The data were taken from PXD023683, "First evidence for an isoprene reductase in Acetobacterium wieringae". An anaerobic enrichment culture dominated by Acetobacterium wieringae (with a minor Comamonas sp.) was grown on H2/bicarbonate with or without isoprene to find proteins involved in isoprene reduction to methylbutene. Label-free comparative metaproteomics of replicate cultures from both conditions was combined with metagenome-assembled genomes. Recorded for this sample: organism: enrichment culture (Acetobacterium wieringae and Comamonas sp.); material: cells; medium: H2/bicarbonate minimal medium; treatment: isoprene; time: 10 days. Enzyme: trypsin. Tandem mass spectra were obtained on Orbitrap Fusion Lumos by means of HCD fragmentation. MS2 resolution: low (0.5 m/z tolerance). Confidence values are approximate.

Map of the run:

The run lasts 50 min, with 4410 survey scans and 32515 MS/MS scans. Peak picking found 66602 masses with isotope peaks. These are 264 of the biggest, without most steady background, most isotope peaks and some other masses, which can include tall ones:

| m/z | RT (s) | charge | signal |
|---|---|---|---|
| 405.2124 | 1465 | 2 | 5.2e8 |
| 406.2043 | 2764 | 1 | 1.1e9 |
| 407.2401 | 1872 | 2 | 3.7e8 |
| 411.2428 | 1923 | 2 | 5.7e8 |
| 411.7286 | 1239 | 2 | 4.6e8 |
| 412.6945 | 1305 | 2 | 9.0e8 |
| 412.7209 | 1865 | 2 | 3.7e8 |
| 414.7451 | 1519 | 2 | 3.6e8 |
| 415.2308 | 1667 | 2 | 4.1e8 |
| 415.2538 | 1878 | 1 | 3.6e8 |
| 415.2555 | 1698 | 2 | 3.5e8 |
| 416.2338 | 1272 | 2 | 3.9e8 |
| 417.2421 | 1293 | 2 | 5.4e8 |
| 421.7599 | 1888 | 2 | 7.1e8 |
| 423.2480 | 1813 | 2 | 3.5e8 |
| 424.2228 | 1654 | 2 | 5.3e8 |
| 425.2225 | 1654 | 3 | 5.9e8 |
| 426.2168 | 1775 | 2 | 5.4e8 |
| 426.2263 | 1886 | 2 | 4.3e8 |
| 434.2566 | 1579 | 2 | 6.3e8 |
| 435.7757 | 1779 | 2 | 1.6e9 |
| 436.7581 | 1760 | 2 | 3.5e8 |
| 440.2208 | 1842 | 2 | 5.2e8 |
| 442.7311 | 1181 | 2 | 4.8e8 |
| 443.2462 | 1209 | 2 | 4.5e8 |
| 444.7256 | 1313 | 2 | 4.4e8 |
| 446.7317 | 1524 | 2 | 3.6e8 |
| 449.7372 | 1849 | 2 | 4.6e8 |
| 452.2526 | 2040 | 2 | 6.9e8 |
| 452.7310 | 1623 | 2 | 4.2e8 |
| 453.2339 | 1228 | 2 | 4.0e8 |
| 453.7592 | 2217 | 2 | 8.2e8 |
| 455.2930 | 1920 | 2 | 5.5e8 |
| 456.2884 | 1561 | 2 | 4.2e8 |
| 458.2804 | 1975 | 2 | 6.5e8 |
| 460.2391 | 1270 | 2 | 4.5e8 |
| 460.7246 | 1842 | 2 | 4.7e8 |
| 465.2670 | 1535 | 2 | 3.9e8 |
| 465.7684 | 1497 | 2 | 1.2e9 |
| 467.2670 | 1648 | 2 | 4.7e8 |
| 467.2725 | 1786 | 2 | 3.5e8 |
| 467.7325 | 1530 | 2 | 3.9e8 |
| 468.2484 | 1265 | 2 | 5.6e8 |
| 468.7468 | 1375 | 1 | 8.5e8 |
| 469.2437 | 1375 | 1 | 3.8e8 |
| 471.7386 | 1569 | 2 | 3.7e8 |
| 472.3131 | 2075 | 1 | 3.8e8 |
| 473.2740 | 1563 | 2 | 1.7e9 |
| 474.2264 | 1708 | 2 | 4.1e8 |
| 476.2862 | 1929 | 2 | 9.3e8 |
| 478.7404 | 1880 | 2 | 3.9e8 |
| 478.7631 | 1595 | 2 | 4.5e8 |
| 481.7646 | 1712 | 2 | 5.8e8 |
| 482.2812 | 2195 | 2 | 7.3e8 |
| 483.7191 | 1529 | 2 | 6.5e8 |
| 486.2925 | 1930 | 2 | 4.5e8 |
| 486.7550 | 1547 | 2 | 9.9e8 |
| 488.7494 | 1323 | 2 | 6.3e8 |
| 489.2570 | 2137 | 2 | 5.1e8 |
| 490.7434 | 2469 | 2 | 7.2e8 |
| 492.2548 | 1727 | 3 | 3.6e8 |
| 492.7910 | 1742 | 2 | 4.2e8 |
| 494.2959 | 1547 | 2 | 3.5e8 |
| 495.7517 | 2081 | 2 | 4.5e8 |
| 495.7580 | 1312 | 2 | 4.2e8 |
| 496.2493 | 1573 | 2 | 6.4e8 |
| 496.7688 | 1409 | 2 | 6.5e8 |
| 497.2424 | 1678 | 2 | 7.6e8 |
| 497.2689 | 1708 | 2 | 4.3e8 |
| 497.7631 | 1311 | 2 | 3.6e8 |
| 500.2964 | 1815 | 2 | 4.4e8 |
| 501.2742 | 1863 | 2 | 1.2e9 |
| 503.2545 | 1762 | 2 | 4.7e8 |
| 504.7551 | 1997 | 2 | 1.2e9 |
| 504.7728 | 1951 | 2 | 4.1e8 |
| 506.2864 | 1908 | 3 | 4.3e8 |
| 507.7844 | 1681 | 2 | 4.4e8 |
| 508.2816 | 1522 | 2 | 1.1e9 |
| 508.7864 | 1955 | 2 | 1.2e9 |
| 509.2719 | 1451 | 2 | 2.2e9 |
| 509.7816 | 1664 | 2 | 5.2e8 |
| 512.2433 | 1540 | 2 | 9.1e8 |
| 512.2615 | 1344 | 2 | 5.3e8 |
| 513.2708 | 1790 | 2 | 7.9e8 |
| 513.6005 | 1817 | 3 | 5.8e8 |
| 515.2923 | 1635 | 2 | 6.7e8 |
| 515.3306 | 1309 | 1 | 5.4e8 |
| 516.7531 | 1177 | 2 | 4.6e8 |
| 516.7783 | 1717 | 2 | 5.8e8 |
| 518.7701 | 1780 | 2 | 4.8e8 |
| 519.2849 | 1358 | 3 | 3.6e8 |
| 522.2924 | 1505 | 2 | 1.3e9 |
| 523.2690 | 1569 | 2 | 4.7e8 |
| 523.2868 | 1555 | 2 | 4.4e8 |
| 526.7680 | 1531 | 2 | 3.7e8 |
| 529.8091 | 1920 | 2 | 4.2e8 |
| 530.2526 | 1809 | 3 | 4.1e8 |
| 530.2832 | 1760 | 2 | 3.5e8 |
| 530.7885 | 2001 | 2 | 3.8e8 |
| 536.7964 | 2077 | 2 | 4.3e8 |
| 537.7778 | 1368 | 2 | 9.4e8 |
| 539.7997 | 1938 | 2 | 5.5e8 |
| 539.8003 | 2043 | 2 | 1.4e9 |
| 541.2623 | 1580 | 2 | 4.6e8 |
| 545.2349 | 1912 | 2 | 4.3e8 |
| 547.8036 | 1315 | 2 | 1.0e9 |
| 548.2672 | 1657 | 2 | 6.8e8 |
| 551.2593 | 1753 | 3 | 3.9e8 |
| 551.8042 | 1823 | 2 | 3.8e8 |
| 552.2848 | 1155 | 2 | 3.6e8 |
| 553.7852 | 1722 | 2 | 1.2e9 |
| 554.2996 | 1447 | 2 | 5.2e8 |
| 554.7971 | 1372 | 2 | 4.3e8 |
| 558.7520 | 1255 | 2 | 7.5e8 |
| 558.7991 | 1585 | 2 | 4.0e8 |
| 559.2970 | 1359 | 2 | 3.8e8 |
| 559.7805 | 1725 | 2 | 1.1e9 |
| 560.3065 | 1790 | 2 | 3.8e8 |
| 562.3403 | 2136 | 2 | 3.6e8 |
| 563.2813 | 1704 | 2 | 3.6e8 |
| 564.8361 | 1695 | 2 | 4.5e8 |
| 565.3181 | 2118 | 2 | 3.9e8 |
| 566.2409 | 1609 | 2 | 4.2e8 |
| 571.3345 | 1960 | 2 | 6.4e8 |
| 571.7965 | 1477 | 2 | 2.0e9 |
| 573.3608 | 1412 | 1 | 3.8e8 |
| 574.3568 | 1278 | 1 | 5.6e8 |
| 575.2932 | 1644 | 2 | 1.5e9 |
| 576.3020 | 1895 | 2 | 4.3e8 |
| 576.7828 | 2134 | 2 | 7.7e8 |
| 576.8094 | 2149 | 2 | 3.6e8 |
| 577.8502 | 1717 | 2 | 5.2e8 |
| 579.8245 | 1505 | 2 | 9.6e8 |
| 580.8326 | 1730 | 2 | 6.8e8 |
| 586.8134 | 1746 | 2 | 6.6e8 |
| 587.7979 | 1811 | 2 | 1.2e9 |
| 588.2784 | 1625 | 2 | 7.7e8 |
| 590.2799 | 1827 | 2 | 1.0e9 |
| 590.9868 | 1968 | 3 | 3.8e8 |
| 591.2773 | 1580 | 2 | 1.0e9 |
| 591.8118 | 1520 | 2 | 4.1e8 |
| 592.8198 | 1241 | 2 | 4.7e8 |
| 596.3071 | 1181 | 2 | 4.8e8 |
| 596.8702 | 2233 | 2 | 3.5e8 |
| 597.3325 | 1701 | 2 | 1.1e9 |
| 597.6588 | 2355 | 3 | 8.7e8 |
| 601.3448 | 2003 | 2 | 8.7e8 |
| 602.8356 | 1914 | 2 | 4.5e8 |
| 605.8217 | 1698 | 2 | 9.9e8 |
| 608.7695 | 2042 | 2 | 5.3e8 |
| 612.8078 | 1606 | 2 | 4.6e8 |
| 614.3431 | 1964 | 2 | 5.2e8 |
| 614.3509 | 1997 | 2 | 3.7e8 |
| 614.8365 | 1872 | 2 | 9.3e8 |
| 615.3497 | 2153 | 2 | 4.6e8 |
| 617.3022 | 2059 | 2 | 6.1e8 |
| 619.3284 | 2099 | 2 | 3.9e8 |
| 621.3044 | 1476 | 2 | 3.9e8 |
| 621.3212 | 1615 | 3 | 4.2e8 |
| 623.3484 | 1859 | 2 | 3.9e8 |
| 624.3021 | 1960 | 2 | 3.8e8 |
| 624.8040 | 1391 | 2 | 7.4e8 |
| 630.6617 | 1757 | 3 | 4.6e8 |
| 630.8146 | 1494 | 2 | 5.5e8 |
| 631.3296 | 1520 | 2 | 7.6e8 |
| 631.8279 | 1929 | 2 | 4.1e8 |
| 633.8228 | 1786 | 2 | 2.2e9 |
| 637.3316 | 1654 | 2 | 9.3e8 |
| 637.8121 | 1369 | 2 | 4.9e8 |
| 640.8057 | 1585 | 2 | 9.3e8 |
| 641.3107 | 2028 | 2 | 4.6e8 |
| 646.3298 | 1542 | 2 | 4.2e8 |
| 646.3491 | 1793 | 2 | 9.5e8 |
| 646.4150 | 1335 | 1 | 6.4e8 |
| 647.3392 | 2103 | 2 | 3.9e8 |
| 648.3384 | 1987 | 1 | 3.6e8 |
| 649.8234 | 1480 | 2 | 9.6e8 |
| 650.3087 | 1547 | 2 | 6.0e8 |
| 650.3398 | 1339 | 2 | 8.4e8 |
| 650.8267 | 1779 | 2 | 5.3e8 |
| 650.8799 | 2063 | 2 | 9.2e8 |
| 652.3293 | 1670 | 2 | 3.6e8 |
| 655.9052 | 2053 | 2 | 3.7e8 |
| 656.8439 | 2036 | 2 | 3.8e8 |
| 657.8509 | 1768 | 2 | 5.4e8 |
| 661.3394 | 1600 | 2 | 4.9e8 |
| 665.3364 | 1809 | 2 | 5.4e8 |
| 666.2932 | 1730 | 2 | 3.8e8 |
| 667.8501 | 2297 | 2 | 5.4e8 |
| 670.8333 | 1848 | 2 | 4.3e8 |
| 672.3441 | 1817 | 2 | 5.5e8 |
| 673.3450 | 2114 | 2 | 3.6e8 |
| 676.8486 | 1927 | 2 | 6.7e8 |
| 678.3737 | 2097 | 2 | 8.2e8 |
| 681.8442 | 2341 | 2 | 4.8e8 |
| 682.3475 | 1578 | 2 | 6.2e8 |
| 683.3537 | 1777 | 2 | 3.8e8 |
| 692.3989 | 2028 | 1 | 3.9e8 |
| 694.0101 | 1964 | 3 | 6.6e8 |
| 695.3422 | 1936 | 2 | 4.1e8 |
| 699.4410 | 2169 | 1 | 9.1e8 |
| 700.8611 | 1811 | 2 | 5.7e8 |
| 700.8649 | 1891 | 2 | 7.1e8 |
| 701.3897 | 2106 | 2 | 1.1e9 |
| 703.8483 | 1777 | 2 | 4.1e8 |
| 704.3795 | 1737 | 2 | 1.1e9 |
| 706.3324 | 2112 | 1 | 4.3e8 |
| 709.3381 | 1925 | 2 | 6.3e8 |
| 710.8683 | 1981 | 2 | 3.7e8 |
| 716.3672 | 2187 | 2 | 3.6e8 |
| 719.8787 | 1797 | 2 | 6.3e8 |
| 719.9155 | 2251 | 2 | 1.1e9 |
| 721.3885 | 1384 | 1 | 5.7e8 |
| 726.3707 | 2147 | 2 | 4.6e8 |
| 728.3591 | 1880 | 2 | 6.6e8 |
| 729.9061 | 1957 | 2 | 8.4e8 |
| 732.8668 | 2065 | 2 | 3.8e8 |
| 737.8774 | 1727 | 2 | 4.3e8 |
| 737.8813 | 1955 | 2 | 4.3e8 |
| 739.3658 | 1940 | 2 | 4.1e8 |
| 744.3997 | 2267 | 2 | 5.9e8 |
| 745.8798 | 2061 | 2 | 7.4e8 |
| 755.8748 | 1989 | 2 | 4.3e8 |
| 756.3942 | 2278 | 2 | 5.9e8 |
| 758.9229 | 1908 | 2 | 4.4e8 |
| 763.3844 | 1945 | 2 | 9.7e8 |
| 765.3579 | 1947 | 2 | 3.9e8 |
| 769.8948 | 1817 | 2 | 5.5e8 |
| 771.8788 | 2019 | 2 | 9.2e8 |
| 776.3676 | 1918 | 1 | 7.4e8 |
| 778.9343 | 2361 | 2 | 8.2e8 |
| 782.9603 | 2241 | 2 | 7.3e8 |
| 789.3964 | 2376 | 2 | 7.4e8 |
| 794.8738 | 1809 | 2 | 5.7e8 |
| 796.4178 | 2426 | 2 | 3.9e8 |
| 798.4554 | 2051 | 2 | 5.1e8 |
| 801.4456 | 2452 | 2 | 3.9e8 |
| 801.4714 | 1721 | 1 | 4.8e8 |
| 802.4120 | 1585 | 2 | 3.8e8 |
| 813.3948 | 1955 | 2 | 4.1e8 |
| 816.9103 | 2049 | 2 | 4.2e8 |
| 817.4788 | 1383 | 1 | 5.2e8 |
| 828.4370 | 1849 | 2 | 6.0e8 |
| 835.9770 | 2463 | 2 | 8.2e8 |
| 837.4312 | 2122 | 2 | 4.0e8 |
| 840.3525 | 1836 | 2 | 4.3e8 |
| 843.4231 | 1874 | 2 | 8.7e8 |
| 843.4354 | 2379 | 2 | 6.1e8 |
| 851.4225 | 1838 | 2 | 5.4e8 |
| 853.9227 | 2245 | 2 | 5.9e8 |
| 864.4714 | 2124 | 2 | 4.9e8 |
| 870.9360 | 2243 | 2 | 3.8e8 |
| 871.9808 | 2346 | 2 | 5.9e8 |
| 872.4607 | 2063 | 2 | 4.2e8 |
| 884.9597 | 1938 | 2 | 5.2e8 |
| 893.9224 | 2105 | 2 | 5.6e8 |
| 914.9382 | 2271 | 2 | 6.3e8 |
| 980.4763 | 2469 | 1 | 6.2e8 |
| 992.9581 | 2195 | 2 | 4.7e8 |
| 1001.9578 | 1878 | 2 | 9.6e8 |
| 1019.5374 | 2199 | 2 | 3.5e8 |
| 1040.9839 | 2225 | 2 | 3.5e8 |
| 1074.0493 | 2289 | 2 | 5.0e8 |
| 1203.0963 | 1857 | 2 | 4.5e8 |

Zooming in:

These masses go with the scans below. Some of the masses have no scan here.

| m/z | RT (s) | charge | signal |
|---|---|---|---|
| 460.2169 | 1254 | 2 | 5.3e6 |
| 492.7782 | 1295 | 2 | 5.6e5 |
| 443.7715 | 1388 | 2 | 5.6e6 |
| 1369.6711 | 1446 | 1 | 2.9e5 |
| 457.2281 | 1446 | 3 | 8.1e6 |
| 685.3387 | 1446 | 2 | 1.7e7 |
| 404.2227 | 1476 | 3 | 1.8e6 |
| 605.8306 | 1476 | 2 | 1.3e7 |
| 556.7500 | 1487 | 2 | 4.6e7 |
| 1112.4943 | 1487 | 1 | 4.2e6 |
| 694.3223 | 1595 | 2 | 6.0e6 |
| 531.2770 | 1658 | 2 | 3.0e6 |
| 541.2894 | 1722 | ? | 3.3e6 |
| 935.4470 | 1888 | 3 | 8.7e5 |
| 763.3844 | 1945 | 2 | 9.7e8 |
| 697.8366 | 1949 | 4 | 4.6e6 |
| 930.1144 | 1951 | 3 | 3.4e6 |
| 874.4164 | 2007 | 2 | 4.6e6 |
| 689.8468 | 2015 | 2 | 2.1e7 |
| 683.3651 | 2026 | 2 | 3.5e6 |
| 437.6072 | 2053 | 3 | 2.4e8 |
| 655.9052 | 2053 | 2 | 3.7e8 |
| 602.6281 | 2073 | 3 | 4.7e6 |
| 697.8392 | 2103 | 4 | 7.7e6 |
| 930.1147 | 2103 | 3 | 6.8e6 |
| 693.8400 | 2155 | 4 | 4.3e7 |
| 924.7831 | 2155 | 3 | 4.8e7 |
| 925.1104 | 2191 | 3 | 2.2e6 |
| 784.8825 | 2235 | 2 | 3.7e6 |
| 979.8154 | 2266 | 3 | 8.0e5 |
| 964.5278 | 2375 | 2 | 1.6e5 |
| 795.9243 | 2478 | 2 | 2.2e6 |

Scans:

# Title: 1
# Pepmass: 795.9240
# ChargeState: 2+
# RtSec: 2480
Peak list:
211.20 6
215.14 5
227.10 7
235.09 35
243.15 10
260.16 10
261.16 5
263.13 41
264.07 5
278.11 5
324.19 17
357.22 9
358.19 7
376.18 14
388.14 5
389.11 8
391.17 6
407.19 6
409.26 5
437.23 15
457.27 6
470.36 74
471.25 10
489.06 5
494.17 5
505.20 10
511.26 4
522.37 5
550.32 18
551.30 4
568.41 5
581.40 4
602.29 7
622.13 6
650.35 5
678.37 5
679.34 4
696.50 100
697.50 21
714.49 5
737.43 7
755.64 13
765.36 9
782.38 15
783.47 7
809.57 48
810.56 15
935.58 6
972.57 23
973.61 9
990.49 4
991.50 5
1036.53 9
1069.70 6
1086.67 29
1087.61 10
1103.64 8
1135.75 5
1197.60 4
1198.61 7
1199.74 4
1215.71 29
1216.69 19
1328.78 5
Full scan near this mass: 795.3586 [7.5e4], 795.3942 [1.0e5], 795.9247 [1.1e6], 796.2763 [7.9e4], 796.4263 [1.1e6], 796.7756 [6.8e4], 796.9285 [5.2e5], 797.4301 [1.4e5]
Annotated peaks:
y2 +LK	260.16
y4 +PI	470.36
y6 +PE	696.50
y7 +L	809.57
y8 +Y	972.57
y9 +N	1086.67
y10 +E	1215.71
y11 +I	1328.78
b2 +DF	263.13
b3 +I	376.18
b4 +E	505.20
b6 +NY	782.38
y2-NH3	243.15
y5-H2O	581.40
y6-H2O	678.37
y9-NH3	1069.70
y10-H2O	1197.60
y10-NH3	1198.61
b5-NH3	602.29
b6-NH3	765.36
b9-H2O	1103.64
a2	235.09
y4 M+1	471.25
y6 M+1	697.50
b6 M+1	783.47
y7 M+1	810.56
y8 M+1	973.61
y9 M+1	1087.61
y10-NH3 M+1	1199.74
y10 M+1	1216.69
Best match: DFIENYLPEPILK (confident, 99%)

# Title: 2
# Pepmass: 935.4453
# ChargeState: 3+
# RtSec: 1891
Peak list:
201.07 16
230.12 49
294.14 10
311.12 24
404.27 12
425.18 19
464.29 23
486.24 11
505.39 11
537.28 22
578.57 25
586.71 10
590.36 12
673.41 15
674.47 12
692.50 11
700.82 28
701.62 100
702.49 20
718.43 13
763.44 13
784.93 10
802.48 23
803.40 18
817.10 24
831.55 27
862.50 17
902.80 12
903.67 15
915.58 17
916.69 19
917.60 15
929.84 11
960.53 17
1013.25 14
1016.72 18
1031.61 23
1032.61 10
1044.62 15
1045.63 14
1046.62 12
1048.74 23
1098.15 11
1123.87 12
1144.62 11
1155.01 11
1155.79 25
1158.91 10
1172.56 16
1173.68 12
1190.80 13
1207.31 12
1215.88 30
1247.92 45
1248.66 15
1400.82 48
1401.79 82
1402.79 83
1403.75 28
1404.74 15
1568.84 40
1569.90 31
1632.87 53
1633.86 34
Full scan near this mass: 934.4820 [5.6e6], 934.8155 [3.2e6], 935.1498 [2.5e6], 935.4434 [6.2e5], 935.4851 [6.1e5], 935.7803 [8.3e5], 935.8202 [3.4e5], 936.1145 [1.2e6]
Annotated peaks:
y3 +KEK	404.27
y5 +AD	590.36
y6 +Q	718.43
y7 +L	831.55
y8 +E	960.53
y9 +A	1031.61
y10 +I	1144.62
y14	1632.87
y14²⁺	817.10
y18²⁺	1013.25
y19²⁺ +A	1048.74
y20²⁺ +V	1098.15
y21²⁺ +N	1155.01
y22²⁺ +A	1190.80
y23²⁺ +N	1247.92
b2 +YM(ox)	311.12
b3 +N	425.18
b10²⁺	537.28
b11 +V	1172.56
b7-NH3	763.44
precursor-H2O³⁺	929.84
y9 M+1	1032.61
b11 M+1	1173.68
y14 M+1	1633.86
Best match: YM(ox)NANVAGVHVPDEM(ox)IAELQADKEK (probable, 95%)

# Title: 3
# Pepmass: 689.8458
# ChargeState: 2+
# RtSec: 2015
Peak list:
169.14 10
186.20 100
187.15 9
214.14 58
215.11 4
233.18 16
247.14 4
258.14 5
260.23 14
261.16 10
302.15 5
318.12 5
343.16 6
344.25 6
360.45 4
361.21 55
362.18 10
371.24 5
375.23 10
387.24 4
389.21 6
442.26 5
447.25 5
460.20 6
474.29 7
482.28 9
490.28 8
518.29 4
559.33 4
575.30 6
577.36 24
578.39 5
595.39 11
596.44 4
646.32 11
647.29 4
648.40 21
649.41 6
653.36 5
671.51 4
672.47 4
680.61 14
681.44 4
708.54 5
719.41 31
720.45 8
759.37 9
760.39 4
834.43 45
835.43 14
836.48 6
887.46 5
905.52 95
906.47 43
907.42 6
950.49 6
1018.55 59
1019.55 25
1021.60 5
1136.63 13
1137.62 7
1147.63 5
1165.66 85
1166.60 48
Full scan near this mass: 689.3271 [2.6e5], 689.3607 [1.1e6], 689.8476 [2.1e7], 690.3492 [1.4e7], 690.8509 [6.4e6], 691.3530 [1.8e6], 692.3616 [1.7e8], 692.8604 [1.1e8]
Annotated peaks:
y2 +IK	260.23
y3 +D	375.23
y4 +D	490.28
y5 +S	577.36
y6 +A	648.40
y7 +A	719.41
y7²⁺	360.45
y8 +D	834.43
y9 +A	905.52
y10 +L	1018.55
y11 +F	1165.66
b2 +NV	214.14
b3 +F	361.21
b4 +L	474.29
y5-H2O	559.33
y9-H2O	887.46
y11-H2O	1147.63
b3-H2O	343.16
b3-NH3	344.25
a2	186.20
b3 M+1	362.18
y5 M+1	578.39
y6 M+1	649.41
y7 M+1	720.45
y8 M+1	835.43
y9 M+1	906.47
y10 M+1	1019.55
y11 M+1	1166.60
Best match: NVFLADAASDDIK (confident, 99%)

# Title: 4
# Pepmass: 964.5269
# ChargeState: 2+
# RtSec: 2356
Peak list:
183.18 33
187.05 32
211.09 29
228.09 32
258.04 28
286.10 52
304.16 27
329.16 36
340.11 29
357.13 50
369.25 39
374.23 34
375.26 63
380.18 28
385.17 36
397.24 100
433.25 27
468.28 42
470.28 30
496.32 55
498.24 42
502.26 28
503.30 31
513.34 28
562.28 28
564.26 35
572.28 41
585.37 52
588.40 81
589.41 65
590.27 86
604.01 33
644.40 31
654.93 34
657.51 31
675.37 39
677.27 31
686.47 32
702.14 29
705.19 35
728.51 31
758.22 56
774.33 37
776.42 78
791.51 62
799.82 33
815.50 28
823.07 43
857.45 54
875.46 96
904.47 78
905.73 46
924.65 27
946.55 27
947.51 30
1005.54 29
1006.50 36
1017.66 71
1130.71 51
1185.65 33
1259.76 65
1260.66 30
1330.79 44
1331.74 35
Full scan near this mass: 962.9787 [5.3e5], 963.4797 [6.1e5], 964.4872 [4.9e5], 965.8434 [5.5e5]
Annotated peaks:
y3 +ISR	375.26
y5 +TL	589.41
y7 +SD	791.51
y8 +L	904.47
y9 +I	1017.66
y10 +I	1130.71
y11 +E	1259.76
y12 +A	1330.79
b5	470.28
y11 M+1	1260.66
y12 M+1	1331.74
Best match: IAGNNQAEIILSDTLISR (confident, 99%)

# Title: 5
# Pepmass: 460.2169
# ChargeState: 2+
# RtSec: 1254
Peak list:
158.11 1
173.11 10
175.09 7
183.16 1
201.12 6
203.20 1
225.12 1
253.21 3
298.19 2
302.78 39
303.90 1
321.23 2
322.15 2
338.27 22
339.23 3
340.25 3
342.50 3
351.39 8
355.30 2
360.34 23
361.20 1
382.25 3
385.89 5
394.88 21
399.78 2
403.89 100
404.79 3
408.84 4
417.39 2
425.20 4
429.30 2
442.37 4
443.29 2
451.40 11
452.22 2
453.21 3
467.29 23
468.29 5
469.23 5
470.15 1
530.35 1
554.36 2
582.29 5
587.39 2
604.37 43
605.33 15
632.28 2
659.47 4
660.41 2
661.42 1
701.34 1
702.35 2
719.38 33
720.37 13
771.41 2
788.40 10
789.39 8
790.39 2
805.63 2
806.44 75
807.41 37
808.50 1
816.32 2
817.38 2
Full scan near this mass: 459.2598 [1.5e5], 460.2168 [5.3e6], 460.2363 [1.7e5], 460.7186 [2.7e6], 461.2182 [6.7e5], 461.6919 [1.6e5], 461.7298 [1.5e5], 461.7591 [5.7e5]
Annotated peaks:
y1 +R	175.09
y2 +Y	338.27
y3 +E	467.29
y4 +H	604.37
y4²⁺	302.78
y5 +D	719.38
y5²⁺	360.34
y6 +S	806.44
y6²⁺	403.89
b2 +IS	201.12
b4 +DH	453.21
b5 +E	582.29
y4-NH3	587.39
y6-H2O	788.40
y6-H2O²⁺	394.88
a2	173.11
precursor-H2O²⁺	451.40
y3 M+1	468.29
y4 M+1	605.33
y5 M+1	720.37
y6 M+1	807.41
Best match: ISDHEYR (confident, 99%)

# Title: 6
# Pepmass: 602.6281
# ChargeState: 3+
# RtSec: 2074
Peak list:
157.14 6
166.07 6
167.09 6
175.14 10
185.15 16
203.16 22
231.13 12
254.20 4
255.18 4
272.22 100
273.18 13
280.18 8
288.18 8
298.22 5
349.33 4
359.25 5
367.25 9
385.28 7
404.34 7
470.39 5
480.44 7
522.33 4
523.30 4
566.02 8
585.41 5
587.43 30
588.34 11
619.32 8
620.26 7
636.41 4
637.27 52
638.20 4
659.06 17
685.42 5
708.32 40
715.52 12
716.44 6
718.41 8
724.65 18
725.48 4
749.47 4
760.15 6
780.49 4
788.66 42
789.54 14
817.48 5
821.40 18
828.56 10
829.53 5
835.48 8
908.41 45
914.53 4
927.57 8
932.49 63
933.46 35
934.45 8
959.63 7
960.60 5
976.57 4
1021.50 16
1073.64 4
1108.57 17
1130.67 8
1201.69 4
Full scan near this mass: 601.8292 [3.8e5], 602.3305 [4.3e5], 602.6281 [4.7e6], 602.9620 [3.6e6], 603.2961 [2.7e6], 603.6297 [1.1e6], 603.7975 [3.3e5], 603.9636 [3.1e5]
Annotated peaks:
y1 +R	175.14
y5	587.43
y6 +K	715.52
y7 +L	828.56
y8 +M	959.63
y8²⁺	480.44
y9 +N	1073.64
y10 +G	1130.67
y10²⁺	566.02
y11 +A	1201.69
y14²⁺ +AMD	760.15
y15²⁺ +G	788.66
b2 +TE	231.13
b3 +G	288.18
b8²⁺	367.25
y1-H2O	157.14
a2	203.16
y12²⁺ or b13²⁺	659.06
y13²⁺ or b14²⁺	724.65
y5 M+1	588.34
y6 M+1	716.44
y7 M+1	829.53
y8 M+1	960.60
Best match: TEGAMDAGNMLKPMLAR (confident, 99%)

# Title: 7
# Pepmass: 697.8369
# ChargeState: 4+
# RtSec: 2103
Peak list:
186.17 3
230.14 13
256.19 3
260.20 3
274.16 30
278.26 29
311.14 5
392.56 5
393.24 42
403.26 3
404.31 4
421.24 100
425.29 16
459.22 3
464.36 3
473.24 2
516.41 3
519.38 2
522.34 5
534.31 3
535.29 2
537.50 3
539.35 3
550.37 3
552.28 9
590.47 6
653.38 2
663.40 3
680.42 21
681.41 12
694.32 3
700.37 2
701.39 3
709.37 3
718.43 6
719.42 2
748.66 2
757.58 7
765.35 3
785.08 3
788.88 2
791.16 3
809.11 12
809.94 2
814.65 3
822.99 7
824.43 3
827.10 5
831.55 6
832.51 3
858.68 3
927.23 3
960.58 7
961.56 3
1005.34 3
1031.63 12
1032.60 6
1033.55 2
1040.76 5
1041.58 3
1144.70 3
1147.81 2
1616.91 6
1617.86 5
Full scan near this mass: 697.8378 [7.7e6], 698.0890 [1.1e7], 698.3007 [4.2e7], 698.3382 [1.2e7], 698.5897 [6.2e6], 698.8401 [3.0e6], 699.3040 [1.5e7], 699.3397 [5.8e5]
Against scan 2, this peptide measures about 16.00 Da lighter. The peaks in common include that scan's b10²⁺, y3, y5, y6, y7, y8, y9 and y10. Shifted by that mass, divided by the ion's charge: that scan's y14 to 1616.91, y14²⁺ to 809.11, y19²⁺ to 1040.76.
Annotated peaks:
y3 +KEK	404.31
y4 +D	519.38
y4²⁺	260.20
y5 +A	590.47
y6 +Q	718.43
y7 +L	831.55
y8 +E	960.58
y9 +A	1031.63
y9²⁺	516.41
y10 +I	1144.70
y14	1616.91
y14²⁺	809.11
y15²⁺ +V	858.68
y16²⁺ +H	927.23
y19²⁺ +AGV	1040.76
b2 +YM(ox)	311.14
b3 +N	425.29
b6 +ANV	709.37
b10²⁺	537.50
b14²⁺	757.58
b15²⁺ +M	822.99
y6-H2O	700.37
y6-NH3	701.39
y6 M+1	719.42
y7 M+1	832.51
y8 M+1	961.56
y9 M+1	1032.60
y14 M+1	1617.86
Best match: YM(ox)NANVAGVHVPDEMIAELQADKEK (confident, 99%)

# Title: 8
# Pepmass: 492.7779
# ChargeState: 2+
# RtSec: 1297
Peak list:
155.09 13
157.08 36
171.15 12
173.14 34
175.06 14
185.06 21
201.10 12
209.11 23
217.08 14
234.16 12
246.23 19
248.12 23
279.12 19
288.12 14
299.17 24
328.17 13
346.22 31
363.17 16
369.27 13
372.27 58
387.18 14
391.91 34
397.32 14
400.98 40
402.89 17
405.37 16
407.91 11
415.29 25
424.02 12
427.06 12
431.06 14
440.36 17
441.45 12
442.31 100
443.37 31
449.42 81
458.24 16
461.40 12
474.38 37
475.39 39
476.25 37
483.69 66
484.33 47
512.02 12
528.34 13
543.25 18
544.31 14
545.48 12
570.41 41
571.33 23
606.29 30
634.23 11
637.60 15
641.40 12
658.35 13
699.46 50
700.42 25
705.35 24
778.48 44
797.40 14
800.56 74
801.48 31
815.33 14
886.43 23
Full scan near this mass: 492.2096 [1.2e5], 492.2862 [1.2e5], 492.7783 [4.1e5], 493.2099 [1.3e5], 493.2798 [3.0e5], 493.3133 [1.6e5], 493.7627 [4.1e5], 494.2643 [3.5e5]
Annotated peaks:
y1 +R	175.06
y2 +L	288.12
y4 +PG	442.31
y5 +K	570.41
y6 +E	699.46
y7 +T	800.56
y7²⁺	400.98
y8²⁺ +P	449.42
b2 +SP	185.06
b4 +TE	415.29
b5 +K	543.25
a2 or y1-H2O	157.08
precursor-H2O²⁺	483.69
y4 M+1	443.37
y6 M+1	700.42
y7 M+1	801.48
Best match: SPTEKPGLR (confident, 99%)

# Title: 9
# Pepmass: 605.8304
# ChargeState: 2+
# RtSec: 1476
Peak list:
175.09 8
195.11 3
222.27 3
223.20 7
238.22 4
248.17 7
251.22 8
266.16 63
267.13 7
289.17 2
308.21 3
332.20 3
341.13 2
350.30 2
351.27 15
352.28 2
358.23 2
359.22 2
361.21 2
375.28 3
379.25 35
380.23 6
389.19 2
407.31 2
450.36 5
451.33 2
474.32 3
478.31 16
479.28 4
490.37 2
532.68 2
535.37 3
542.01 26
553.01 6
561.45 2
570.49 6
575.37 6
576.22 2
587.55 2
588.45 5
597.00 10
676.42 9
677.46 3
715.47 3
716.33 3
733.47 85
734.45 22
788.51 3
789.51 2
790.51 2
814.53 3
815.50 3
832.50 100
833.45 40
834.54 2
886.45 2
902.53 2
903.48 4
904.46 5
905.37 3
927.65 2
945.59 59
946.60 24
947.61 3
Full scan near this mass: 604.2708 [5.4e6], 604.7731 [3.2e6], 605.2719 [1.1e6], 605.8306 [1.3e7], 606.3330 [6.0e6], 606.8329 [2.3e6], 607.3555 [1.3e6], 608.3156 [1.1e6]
Annotated peaks:
y1 +R	175.09
y3 +AE	375.28
y4 +V	474.32
y5 +T	575.37
y6 +T	676.42
y7 +G	733.47
y8 +V	832.50
y9 +L	945.59
y10²⁺ +H	542.01
y11²⁺ +G	570.49
b3 +AGH	266.16
b4 +L	379.25
b5 +V	478.31
b6 +G	535.37
y7-H2O	715.47
y7-NH3	716.33
y8-H2O	814.53
b3-H2O	248.17
a3	238.22
a4	351.27
a5	450.36
precursor-H2O²⁺	597.00
b4 M+1	380.23
b5 M+1	479.28
y5 M+1	576.22
y6 M+1	677.46
y7 M+1	734.45
y8 M+1	833.45
y9 M+1	946.60
Best match: AGHLVGTTVAER (confident, 99%)

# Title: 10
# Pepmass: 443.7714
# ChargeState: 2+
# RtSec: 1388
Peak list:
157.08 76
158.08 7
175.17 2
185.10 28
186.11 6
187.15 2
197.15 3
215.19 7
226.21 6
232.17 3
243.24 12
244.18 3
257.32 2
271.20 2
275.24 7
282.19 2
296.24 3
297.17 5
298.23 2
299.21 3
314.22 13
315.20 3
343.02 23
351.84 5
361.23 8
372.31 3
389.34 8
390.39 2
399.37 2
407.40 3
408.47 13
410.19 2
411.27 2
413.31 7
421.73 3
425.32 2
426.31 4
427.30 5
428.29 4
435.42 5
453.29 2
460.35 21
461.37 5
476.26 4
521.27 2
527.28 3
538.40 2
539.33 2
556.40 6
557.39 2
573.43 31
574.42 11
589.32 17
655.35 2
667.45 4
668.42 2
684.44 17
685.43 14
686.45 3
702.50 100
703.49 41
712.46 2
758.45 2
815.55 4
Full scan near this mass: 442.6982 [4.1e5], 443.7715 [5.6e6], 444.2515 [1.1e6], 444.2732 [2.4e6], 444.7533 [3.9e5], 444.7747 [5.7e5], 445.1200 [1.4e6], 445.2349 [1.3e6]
Annotated peaks:
y2 +KK	275.24
y3 +N	389.34
y4 +A	460.35
y5 +L	573.43
y6 +E	702.50
y7 +I	815.55
y7²⁺	408.47
b2 +AI	185.10
b3 +E	314.22
b4 +L	427.30
y3-NH3	372.31
y5-NH3	556.40
y6-H2O	684.44
y6-H2O²⁺	343.02
b3-H2O	296.24
a2	157.08
a7	712.46
y3 M+1	390.39
y4 M+1	461.37
y5-NH3 M+1	557.39
y5 M+1	574.42
y6 M+1	703.49
Best match: AIELANKK (probable, 95%)

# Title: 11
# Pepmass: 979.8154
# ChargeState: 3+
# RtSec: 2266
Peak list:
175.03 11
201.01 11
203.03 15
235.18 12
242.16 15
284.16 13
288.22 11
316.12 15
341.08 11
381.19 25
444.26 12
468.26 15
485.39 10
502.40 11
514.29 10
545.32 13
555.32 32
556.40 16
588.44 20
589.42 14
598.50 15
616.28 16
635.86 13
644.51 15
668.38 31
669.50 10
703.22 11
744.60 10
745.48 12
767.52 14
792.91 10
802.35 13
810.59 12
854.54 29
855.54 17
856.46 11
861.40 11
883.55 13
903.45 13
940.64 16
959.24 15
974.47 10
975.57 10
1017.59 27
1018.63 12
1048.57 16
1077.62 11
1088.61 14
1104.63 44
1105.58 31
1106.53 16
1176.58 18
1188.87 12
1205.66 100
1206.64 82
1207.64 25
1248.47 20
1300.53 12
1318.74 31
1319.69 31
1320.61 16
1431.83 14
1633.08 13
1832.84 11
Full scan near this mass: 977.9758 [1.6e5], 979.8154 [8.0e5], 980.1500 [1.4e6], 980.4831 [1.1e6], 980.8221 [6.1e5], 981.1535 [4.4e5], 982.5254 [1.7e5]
Annotated peaks:
y2 +HK	284.16
y3 +P	381.19
y4 +S	468.26
y5 +S	555.32
y6 +I	668.38
y7 +V	767.52
y8 +S	854.54
y9 +Y	1017.59
y10 +S	1104.63
y11 +T	1205.66
y12 +I	1318.74
y13 +L	1431.83
y17	1832.84
b2 +MA	203.03
b3 +I	316.12
b4 +Q	444.26
b5 +T	545.32
b6 +A	616.28
b9 +QTE	974.47
b11 +MA	1176.58
b15²⁺	810.59
a2	175.03
a3	288.22
y20-H2O²⁺ or b10-NH3	1088.61
y5 M+1	556.40
y6 M+1	669.50
y8 M+1	855.54
y9 M+1	1018.63
y11 M+1	1206.64
y12 M+1	1319.69
Best match: MAIQTAQTEMAESNLITSYSVISSPHK (confident, 99%)

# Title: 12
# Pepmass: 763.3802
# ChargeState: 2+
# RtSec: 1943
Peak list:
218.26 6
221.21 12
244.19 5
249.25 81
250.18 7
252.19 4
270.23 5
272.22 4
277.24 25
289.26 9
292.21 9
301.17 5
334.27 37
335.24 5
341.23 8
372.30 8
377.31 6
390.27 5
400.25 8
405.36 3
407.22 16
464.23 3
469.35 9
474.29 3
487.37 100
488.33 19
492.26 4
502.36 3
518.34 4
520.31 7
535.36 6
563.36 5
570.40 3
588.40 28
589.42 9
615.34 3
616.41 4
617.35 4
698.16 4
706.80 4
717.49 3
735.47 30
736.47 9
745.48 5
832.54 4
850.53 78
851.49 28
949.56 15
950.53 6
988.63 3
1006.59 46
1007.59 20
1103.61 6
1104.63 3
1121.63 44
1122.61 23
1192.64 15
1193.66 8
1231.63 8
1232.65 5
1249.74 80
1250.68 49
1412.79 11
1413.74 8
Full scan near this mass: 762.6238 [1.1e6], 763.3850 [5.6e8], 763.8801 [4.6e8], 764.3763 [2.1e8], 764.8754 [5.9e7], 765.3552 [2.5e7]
Annotated peaks:
y2 +AK	218.26
y3 +A	289.26
y4 +T	390.27
y5 +P	487.37
y6 +T	588.40
y7 +F	735.47
y8 +D	850.53
y9 +V	949.56
y10 +G	1006.59
y11 +D	1121.63
y12 +A	1192.64
y13 +G	1249.74
y14 +Y	1412.79
b2 +IY	277.24
b3 +G	334.27
b4 +A	405.36
b5 +D	520.31
y3-NH3	272.22
y4-H2O	372.30
y5-H2O	469.35
y6-H2O	570.40
y7-H2O	717.49
y8-H2O	832.54
y10-H2O	988.63
y11-H2O	1103.61
y13-H2O	1231.63
y13-H2O²⁺	616.41
b5-H2O	502.36
a2	249.25
a4	377.31
a5	492.26
y5 M+1	488.33
y6 M+1	589.42
y7 M+1	736.47
y8 M+1	851.49
y9 M+1	950.53
y10 M+1	1007.59
y11 M+1	1122.61
y12 M+1	1193.66
y13 M+1	1250.68
y14 M+1	1413.74
Best match: IYGADGVDFTPTAAK (confident, 99%)

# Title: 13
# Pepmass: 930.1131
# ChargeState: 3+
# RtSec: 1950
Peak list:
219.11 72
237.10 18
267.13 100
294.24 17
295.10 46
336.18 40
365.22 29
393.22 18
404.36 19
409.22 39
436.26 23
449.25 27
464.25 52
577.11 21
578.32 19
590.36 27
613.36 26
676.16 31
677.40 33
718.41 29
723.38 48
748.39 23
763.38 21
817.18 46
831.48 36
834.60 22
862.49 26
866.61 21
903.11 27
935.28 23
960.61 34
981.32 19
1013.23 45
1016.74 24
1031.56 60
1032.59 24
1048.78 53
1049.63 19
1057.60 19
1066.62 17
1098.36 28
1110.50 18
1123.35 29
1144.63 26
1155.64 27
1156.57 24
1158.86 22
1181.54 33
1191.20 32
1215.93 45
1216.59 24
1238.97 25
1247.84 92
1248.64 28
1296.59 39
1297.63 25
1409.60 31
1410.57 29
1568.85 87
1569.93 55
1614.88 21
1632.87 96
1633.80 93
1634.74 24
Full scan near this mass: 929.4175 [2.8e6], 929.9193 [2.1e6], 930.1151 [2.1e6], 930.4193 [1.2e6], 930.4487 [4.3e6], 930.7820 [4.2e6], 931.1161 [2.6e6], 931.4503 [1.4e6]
The same neutral mass as scan 7, at another charge, but 3 min earlier. A modification may sit on another residue here, which would move the fragments between the two sites. Recurring here: scan 7's y3, y5, y6, y7, y8, y9 and y10.
Annotated peaks:
y3 +KEK	404.36
y5 +AD	590.36
y6 +Q	718.41
y7 +L	831.48
y8 +E	960.61
y9 +A	1031.56
y10 +I	1144.63
y14	1632.87
y14²⁺	817.18
y15²⁺ +V	866.61
y16²⁺ +H	935.28
y18²⁺ +GV	1013.23
y19²⁺ +A	1048.78
y20²⁺ +V	1098.36
y23²⁺ +NAN	1247.84
b2 +YM	295.10
b3 +N	409.22
b10	1057.60
a2	267.13
y9 M+1	1032.59
y14 M+1	1633.80
Best match: YMNANVAGVHVPDEM(ox)IAELQADKEK (confident, 99%)

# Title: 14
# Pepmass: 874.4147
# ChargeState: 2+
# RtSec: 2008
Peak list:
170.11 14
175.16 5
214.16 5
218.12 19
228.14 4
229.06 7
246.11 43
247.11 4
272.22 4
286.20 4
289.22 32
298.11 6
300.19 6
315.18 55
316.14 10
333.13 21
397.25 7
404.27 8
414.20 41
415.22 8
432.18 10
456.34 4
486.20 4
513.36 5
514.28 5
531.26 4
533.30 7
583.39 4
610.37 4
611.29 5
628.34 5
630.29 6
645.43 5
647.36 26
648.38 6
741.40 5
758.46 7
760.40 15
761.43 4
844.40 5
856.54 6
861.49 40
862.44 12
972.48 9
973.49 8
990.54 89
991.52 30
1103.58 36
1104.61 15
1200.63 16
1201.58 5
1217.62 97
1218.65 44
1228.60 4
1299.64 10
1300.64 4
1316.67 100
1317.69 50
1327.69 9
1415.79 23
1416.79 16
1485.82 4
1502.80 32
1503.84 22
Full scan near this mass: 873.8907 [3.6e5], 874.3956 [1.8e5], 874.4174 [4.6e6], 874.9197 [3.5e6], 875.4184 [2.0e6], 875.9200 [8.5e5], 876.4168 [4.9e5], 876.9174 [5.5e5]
Annotated peaks:
y1 +R	175.16
y2 +N	289.22
y3 +D	404.27
y4 +E	533.30
y5 +N	647.36
y6 +I	760.40
y7 +T	861.49
y8 +E	990.54
y9 +I	1103.58
y10 +N	1217.62
y11 +V	1316.67
y12 +V	1415.79
y13 +S	1502.80
b2 +NM	246.11
b3 +S	333.13
b4 +V	432.18
b5 +V	531.26
b6 +N	645.43
b7 +I	758.46
y2-NH3	272.22
y5-NH3	630.29
y7-NH3	844.40
y8-H2O	972.48
y10-NH3	1200.63
y11-NH3	1299.64
y13-NH3	1485.82
b2-H2O	228.14
b2-NH3	229.06
b3-H2O	315.18
b4-H2O	414.20
b5-H2O	513.36
b6-NH3	628.34
b7-NH3	741.40
b12-NH3	1327.69
a2	218.12
y5 M+1	648.38
y6 M+1	761.43
y7 M+1	862.44
y8 M+1	991.52
y9 M+1	1104.61
y10-NH3 M+1	1201.58
y10 M+1	1218.65
y11-NH3 M+1	1300.64
y11 M+1	1317.69
y12 M+1	1416.79
y13 M+1	1503.84
Best match: NMSVVNIETINEDNR (confident, 99%)

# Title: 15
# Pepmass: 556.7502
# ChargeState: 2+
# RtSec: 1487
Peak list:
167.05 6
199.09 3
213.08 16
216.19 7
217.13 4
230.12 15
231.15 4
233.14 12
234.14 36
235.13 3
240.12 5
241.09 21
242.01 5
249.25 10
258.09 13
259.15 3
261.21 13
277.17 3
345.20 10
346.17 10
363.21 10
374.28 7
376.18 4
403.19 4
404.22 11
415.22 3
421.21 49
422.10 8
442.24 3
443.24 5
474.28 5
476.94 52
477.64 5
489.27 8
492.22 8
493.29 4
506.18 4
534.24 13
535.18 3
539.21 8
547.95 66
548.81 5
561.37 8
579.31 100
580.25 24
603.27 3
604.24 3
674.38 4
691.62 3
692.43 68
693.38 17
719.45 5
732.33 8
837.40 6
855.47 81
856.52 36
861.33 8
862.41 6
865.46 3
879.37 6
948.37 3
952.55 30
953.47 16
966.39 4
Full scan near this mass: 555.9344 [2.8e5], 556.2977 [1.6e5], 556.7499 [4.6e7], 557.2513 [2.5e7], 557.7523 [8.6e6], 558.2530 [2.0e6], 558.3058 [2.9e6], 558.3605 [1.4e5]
Annotated peaks:
y2 +SK	234.14
y3 +E	363.21
y4 +E	492.22
y5 +S	579.31
y6 +I	692.43
y7 +Y	855.47
y8 +P	952.55
y8²⁺	476.94
b2 +C(cam)P	258.09
b3 +Y	421.21
b4 +I	534.24
b7 +SEE	879.37
b8 +S	966.39
y2-H2O	216.19
y3-H2O	345.20
y3-NH3	346.17
y4-H2O	474.28
y5-H2O	561.37
y6-H2O	674.38
y7-H2O	837.40
b2-H2O	240.12
b2-NH3	241.09
b3-H2O	403.19
b5-H2O	603.27
b6-H2O	732.33
b7-H2O	861.33
b8-H2O	948.37
a2	230.12
precursor-H2O²⁺	547.95
b3 M+1	422.10
b4 M+1	535.18
y5 M+1	580.25
y6 M+1	693.38
y7 M+1	856.52
y8 M+1	953.47
Best match: C(cam)PYISEESK (confident, 99%)

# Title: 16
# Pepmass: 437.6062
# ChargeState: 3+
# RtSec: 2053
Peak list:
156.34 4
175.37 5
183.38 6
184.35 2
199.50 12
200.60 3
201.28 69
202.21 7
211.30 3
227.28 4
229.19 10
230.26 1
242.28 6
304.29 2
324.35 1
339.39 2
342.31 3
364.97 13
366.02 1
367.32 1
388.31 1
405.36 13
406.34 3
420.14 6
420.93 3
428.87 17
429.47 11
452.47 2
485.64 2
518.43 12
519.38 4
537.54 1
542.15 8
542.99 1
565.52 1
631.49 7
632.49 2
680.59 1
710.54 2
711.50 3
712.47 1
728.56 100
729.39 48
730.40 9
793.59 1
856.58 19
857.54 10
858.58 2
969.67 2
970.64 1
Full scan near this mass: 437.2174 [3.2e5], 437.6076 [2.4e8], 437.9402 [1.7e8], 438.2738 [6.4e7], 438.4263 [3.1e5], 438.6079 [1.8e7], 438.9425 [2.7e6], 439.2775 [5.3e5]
Annotated peaks:
y1 +R	175.37
y3 +TE	405.36
y4 +I	518.43
y5 +I	631.49
y6 +P	728.56
y6²⁺	364.97
y7 +K	856.58
y7²⁺	428.87
y8²⁺ +I	485.64
y9²⁺ +I	542.15
b2 +DI	229.19
b3 +I	342.31
b6 +IKP	680.59
b7 +I	793.59
y6-NH3	711.50
b2-H2O	211.30
a2	201.28
y3 M+1	406.34
y4 M+1	519.38
y5 M+1	632.49
y6-NH3 M+1	712.47
y6 M+1	729.39
y7 M+1	857.54
Best match: DIIIKPIITER (confident, 99%)

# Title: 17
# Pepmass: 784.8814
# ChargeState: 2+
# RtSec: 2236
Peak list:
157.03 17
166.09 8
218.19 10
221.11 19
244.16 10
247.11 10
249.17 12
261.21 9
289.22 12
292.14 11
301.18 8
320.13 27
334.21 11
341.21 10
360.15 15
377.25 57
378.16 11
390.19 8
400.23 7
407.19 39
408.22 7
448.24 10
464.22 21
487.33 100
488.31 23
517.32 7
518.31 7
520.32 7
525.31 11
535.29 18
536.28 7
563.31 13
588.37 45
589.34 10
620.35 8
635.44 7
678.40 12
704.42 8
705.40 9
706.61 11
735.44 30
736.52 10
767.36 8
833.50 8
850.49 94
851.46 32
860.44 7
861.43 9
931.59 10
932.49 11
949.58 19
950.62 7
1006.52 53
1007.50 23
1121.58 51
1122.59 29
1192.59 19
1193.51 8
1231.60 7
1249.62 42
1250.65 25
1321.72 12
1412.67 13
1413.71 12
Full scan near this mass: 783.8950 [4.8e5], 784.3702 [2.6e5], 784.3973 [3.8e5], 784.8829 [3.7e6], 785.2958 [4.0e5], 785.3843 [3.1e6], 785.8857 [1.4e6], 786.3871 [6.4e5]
Against scan 12, the neutral mass is about 43.00 Da heavier. Recurring here: scan 12's y7, y8, y9, y10, y11, y12, y13 and y14. Shifted by that mass: that scan's b2 to 320.13, b3 to 377.25, b4 to 448.24, b5 to 563.31.
Annotated peaks:
y2 +AK	218.19
y3 +A	289.22
y4 +T	390.19
y5 +P	487.33
y6 +T	588.37
y7 +F	735.44
y8 +D	850.49
y9 +V	949.58
y10 +G	1006.52
y11 +D	1121.58
y12 +A	1192.59
y13 +G	1249.62
y14 +Y	1412.67
b1 +(carb)-I	157.03
b2 +Y	320.13
b3 +G	377.25
b4 +A	448.24
b5 +D	563.31
b6 +G	620.35
y8-NH3	833.50
y9-H2O	931.59
y9-NH3	932.49
y13-H2O	1231.60
a2	292.14
a5	535.29
b3 M+1	378.16
y5 M+1	488.31
y6 M+1	589.34
y7 M+1	736.52
y8 M+1	851.46
y9 M+1	950.62
y10 M+1	1007.50
y11 M+1	1122.59
y12 M+1	1193.51
y13 M+1	1250.65
y14 M+1	1413.71
Best match: (carb)-IYGADGVDFTPTAAK (probable, 85%) or other (unlikely, 15%)

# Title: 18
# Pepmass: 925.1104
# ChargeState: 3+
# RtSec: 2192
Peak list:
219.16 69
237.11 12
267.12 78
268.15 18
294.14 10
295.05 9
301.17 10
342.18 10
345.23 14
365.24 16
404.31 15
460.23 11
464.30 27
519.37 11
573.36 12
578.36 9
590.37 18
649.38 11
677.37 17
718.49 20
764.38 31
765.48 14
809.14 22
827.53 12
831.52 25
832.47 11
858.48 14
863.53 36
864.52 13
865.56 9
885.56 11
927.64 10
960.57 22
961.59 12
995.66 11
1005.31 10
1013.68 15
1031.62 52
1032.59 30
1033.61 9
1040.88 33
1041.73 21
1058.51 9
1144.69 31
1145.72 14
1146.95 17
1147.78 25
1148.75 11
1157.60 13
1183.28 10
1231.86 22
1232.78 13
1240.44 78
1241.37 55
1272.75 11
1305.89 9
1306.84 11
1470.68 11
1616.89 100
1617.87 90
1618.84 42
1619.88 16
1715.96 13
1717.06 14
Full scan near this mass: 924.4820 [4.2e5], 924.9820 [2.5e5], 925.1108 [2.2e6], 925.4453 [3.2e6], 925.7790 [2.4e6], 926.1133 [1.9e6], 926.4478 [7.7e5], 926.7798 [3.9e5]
Compared with scan 13, the neutral mass is about 15.01 Da lighter. Recurring here: that scan's y3, y5, y6, y7, y8, y9 and y10. Shifted by that mass, divided by the ion's charge: that scan's y18²⁺ to 1005.31, y19²⁺ to 1040.88, y23²⁺ to 1240.44.
Annotated peaks:
y3 +KEK	404.31
y4 +D	519.37
y5 +A	590.37
y6 +Q	718.49
y7 +L	831.52
y8 +E	960.57
y9 +A	1031.62
y10 +I	1144.69
y14	1616.89
y14²⁺	809.14
y15 +V	1715.96
y15²⁺	858.48
y18²⁺ +GVH	1005.31
y19²⁺ +A	1040.88
y21²⁺ +NV	1146.95
y23²⁺ +N(deam)A	1240.44
y24²⁺ +M	1305.89
b10	1058.51
b11 +V	1157.60
y9-H2O	1013.68
b4-NH3	464.30
b6-NH3	677.37
a2	267.12
y7 M+1	832.47
y8 M+1	961.59
y9 M+1	1032.59
y10 M+1	1145.72
y14 M+1	1617.87
y15 M+1	1717.06
Best match: YMN(deam)ANVAGVHVPDEMIAELQADKEK (likely, 70%) or YMNAN(deam)VAGVHVPDEMIAELQADKEK (unlikely, 30%)

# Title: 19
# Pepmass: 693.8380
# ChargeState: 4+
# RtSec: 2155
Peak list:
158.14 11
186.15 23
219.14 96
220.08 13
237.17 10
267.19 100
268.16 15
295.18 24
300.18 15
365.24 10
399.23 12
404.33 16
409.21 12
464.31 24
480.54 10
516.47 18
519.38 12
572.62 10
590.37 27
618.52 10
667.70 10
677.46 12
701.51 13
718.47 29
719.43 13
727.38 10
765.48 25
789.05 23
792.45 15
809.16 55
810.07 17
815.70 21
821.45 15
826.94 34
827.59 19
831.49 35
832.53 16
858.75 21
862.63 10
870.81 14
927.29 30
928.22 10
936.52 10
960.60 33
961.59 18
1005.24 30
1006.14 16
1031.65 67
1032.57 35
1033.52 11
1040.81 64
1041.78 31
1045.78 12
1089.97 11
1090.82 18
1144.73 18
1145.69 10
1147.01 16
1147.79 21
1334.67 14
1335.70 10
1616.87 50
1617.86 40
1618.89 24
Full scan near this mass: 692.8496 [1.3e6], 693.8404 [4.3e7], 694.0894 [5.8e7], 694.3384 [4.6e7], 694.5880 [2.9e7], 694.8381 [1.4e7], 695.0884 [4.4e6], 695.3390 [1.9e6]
Against scan 13, the neutral mass is about 15.99 Da lighter. Recurring here: that scan's b3, y3, y5, y6, y7, y8, y9 and y10. Shifted by that mass, divided by the ion's charge: scan 13's y14 to 1616.87, y14²⁺ to 809.16, y15²⁺ to 858.75, y16²⁺ to 927.29, y18²⁺ to 1005.24.
Annotated peaks:
y3 +KEK	404.33
y4 +D	519.38
y5 +A	590.37
y6 +Q	718.47
y7 +L	831.49
y8 +E	960.60
y9 +A	1031.65
y9²⁺	516.47
y10 +I	1144.73
y14	1616.87
y14²⁺	809.16
y15²⁺ +V	858.75
y16²⁺ +H	927.29
y18²⁺ +GV	1005.24
y19²⁺ +A	1040.81
y20²⁺ +V	1089.97
y20³⁺	727.38
y21²⁺ +N	1147.01
y21³⁺	765.48
y22³⁺ +A	789.05
y23³⁺ +N	826.94
b2 +YM	295.18
b3 +N	409.21
b8	821.45
y6-NH3	701.51
b16-H2O²⁺	862.63
a2	267.19
b12-H2O²⁺ or y16³⁺	618.52
y6 M+1	719.43
y7 M+1	832.53
y8 M+1	961.59
y9 M+1	1032.57
y10 M+1	1145.69
y14 M+1	1617.86
Best match: YMNANVAGVHVPDEMIAELQADKEK (confident, 99%)

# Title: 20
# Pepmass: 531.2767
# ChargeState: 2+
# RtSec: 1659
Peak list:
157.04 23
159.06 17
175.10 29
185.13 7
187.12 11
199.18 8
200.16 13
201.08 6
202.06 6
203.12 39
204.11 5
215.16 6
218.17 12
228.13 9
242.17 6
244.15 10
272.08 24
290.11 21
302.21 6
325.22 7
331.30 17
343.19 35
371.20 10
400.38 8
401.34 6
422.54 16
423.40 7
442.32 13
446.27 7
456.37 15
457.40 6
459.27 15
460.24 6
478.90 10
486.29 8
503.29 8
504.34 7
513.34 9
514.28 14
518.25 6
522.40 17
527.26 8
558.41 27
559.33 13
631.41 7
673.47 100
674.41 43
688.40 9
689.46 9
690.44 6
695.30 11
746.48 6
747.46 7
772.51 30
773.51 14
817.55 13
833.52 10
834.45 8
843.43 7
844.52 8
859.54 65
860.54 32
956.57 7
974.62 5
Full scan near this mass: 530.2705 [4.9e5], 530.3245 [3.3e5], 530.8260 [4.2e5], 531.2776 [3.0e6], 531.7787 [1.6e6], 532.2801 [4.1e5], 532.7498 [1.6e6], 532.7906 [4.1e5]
Annotated peaks:
y2 +AK	218.17
y3 +L	331.30
y4 +Q	459.27
y5 +V	558.41
y6 +D	673.47
y7 +V	772.51
y8 +S	859.54
y9 +D	974.62
b2 +SD	203.12
b3 +S	290.11
b8	844.52
y2-H2O	200.16
y4-NH3	442.32
y9-H2O	956.57
b2-H2O	185.13
b3-H2O	272.08
b4-H2O	371.20
b5-H2O	486.29
a2	175.10
precursor-H2O²⁺	522.40
y4 M+1	460.24
y5 M+1	559.33
y6 M+1	674.41
y7 M+1	773.51
y8 M+1	860.54
Best match: SDSVDVQLAK (confident, 99%)

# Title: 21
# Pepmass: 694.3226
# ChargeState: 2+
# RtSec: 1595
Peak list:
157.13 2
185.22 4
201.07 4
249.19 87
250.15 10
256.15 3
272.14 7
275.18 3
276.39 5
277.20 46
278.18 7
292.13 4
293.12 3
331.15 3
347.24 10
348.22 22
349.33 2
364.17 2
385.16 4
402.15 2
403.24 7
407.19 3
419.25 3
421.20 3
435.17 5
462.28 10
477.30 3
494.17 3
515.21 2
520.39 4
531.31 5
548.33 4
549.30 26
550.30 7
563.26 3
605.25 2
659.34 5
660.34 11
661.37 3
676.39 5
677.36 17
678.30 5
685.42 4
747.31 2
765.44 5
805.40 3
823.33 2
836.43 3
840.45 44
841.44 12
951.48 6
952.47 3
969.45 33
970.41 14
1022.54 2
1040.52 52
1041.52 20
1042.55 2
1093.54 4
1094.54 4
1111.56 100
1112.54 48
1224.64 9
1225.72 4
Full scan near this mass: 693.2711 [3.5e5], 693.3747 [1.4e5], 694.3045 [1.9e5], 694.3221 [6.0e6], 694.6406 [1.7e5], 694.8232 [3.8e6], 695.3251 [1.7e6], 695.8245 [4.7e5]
Annotated peaks:
y3 +AEK	347.24
y4 +D	462.28
y5 +S	549.30
y6 +Q	677.36
y7 +Y	840.45
y8 +E	969.45
y9 +A	1040.52
y10 +A	1111.56
y11 +L	1224.64
b2 +YL	277.20
b3 +A	348.22
b4 +A	419.25
b5 +E	548.33
b9	1041.52
y6-H2O	659.34
y6-NH3	660.34
y7-NH3	823.33
y8-H2O	951.48
y9-H2O	1022.54
y10-H2O	1093.54
a2	249.19
a5	520.39
precursor-H2O²⁺	685.42
y5 M+1	550.30
y6-NH3 M+1	661.37
y6 M+1	678.30
y7 M+1	841.44
y8 M+1	970.41
b9 M+1	1042.55
y11 M+1	1225.72
Best match: YLAAEYQSDAEK (confident, 99%)

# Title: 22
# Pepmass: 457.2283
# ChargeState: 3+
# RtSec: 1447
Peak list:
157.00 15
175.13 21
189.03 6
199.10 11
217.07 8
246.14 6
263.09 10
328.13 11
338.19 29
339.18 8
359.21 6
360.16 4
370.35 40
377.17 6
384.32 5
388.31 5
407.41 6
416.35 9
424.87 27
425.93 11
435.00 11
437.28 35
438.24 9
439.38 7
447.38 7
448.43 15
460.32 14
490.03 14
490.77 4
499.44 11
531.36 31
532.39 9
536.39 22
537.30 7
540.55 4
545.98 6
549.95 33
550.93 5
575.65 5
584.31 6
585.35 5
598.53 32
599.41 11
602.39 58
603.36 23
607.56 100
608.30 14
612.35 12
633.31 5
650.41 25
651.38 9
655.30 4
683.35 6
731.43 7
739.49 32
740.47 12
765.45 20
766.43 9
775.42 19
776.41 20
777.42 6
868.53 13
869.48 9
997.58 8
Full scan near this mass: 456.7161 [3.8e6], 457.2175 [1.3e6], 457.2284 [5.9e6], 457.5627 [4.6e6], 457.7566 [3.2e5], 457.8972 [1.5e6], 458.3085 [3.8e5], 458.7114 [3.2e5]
Annotated peaks:
y1 +R	175.13
y2 +A	246.14
y3 +I	359.21
y4 +T	460.32
y5 +A	531.36
y6 +A	602.39
y7 +H	739.49
y7²⁺	370.35
y8 +E	868.53
y8²⁺	435.00
y9 +E	997.58
y9²⁺	499.44
y10²⁺ +T	549.95
y11²⁺ +D	607.56
b12²⁺	598.53
y5 M+1	532.39
y6 M+1	603.36
y7 M+1	740.47
y8 M+1	869.48
Best match: GVDTEEHAATIAR (confident, 99%)

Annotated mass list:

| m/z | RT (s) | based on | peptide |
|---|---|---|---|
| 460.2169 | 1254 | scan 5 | ISDHEYR |
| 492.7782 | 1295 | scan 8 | SPTEKPGLR |
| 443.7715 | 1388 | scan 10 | AIELANKK |
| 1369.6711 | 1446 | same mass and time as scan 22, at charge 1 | GVDTEEHAATIAR |
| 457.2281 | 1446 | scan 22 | GVDTEEHAATIAR |
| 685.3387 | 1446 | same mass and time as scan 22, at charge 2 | GVDTEEHAATIAR |
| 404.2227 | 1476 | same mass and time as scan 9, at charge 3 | AGHLVGTTVAER |
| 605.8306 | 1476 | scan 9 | AGHLVGTTVAER |
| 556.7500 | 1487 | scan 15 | C(cam)PYISEESK |
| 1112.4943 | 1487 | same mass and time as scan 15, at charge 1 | C(cam)PYISEESK |
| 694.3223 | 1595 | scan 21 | YLAAEYQSDAEK |
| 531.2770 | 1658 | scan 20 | SDSVDVQLAK |
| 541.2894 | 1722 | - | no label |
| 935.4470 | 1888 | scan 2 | YM(ox)NANVAGVHVPDEM(ox)IAELQADKEK |
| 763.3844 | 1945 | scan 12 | IYGADGVDFTPTAAK |
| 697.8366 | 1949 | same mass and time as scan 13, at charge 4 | YMNANVAGVHVPDEM(ox)IAELQADKEK |
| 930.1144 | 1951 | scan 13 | YMNANVAGVHVPDEM(ox)IAELQADKEK |
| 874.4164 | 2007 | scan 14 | NMSVVNIETINEDNR |
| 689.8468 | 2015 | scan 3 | NVFLADAASDDIK |
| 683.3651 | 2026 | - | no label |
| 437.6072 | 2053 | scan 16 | DIIIKPIITER |
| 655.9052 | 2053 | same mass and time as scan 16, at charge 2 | DIIIKPIITER |
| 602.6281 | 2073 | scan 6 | TEGAMDAGNMLKPMLAR |
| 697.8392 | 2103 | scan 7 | YM(ox)NANVAGVHVPDEMIAELQADKEK |
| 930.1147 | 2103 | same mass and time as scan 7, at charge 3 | YM(ox)NANVAGVHVPDEMIAELQADKEK |
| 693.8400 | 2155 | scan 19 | YMNANVAGVHVPDEMIAELQADKEK |
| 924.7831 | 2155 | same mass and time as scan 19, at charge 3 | YMNANVAGVHVPDEMIAELQADKEK |
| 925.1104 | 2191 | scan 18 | YMN(deam)ANVAGVHVPDEMIAELQADKEK (site uncertain) |
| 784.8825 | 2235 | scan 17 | (carb)-IYGADGVDFTPTAAK |
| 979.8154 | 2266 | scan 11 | MAIQTAQTEMAESNLITSYSVISSPHK |
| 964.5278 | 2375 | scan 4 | IAGNNQAEIILSDTLISR |
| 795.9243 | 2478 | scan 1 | DFIENYLPEPILK |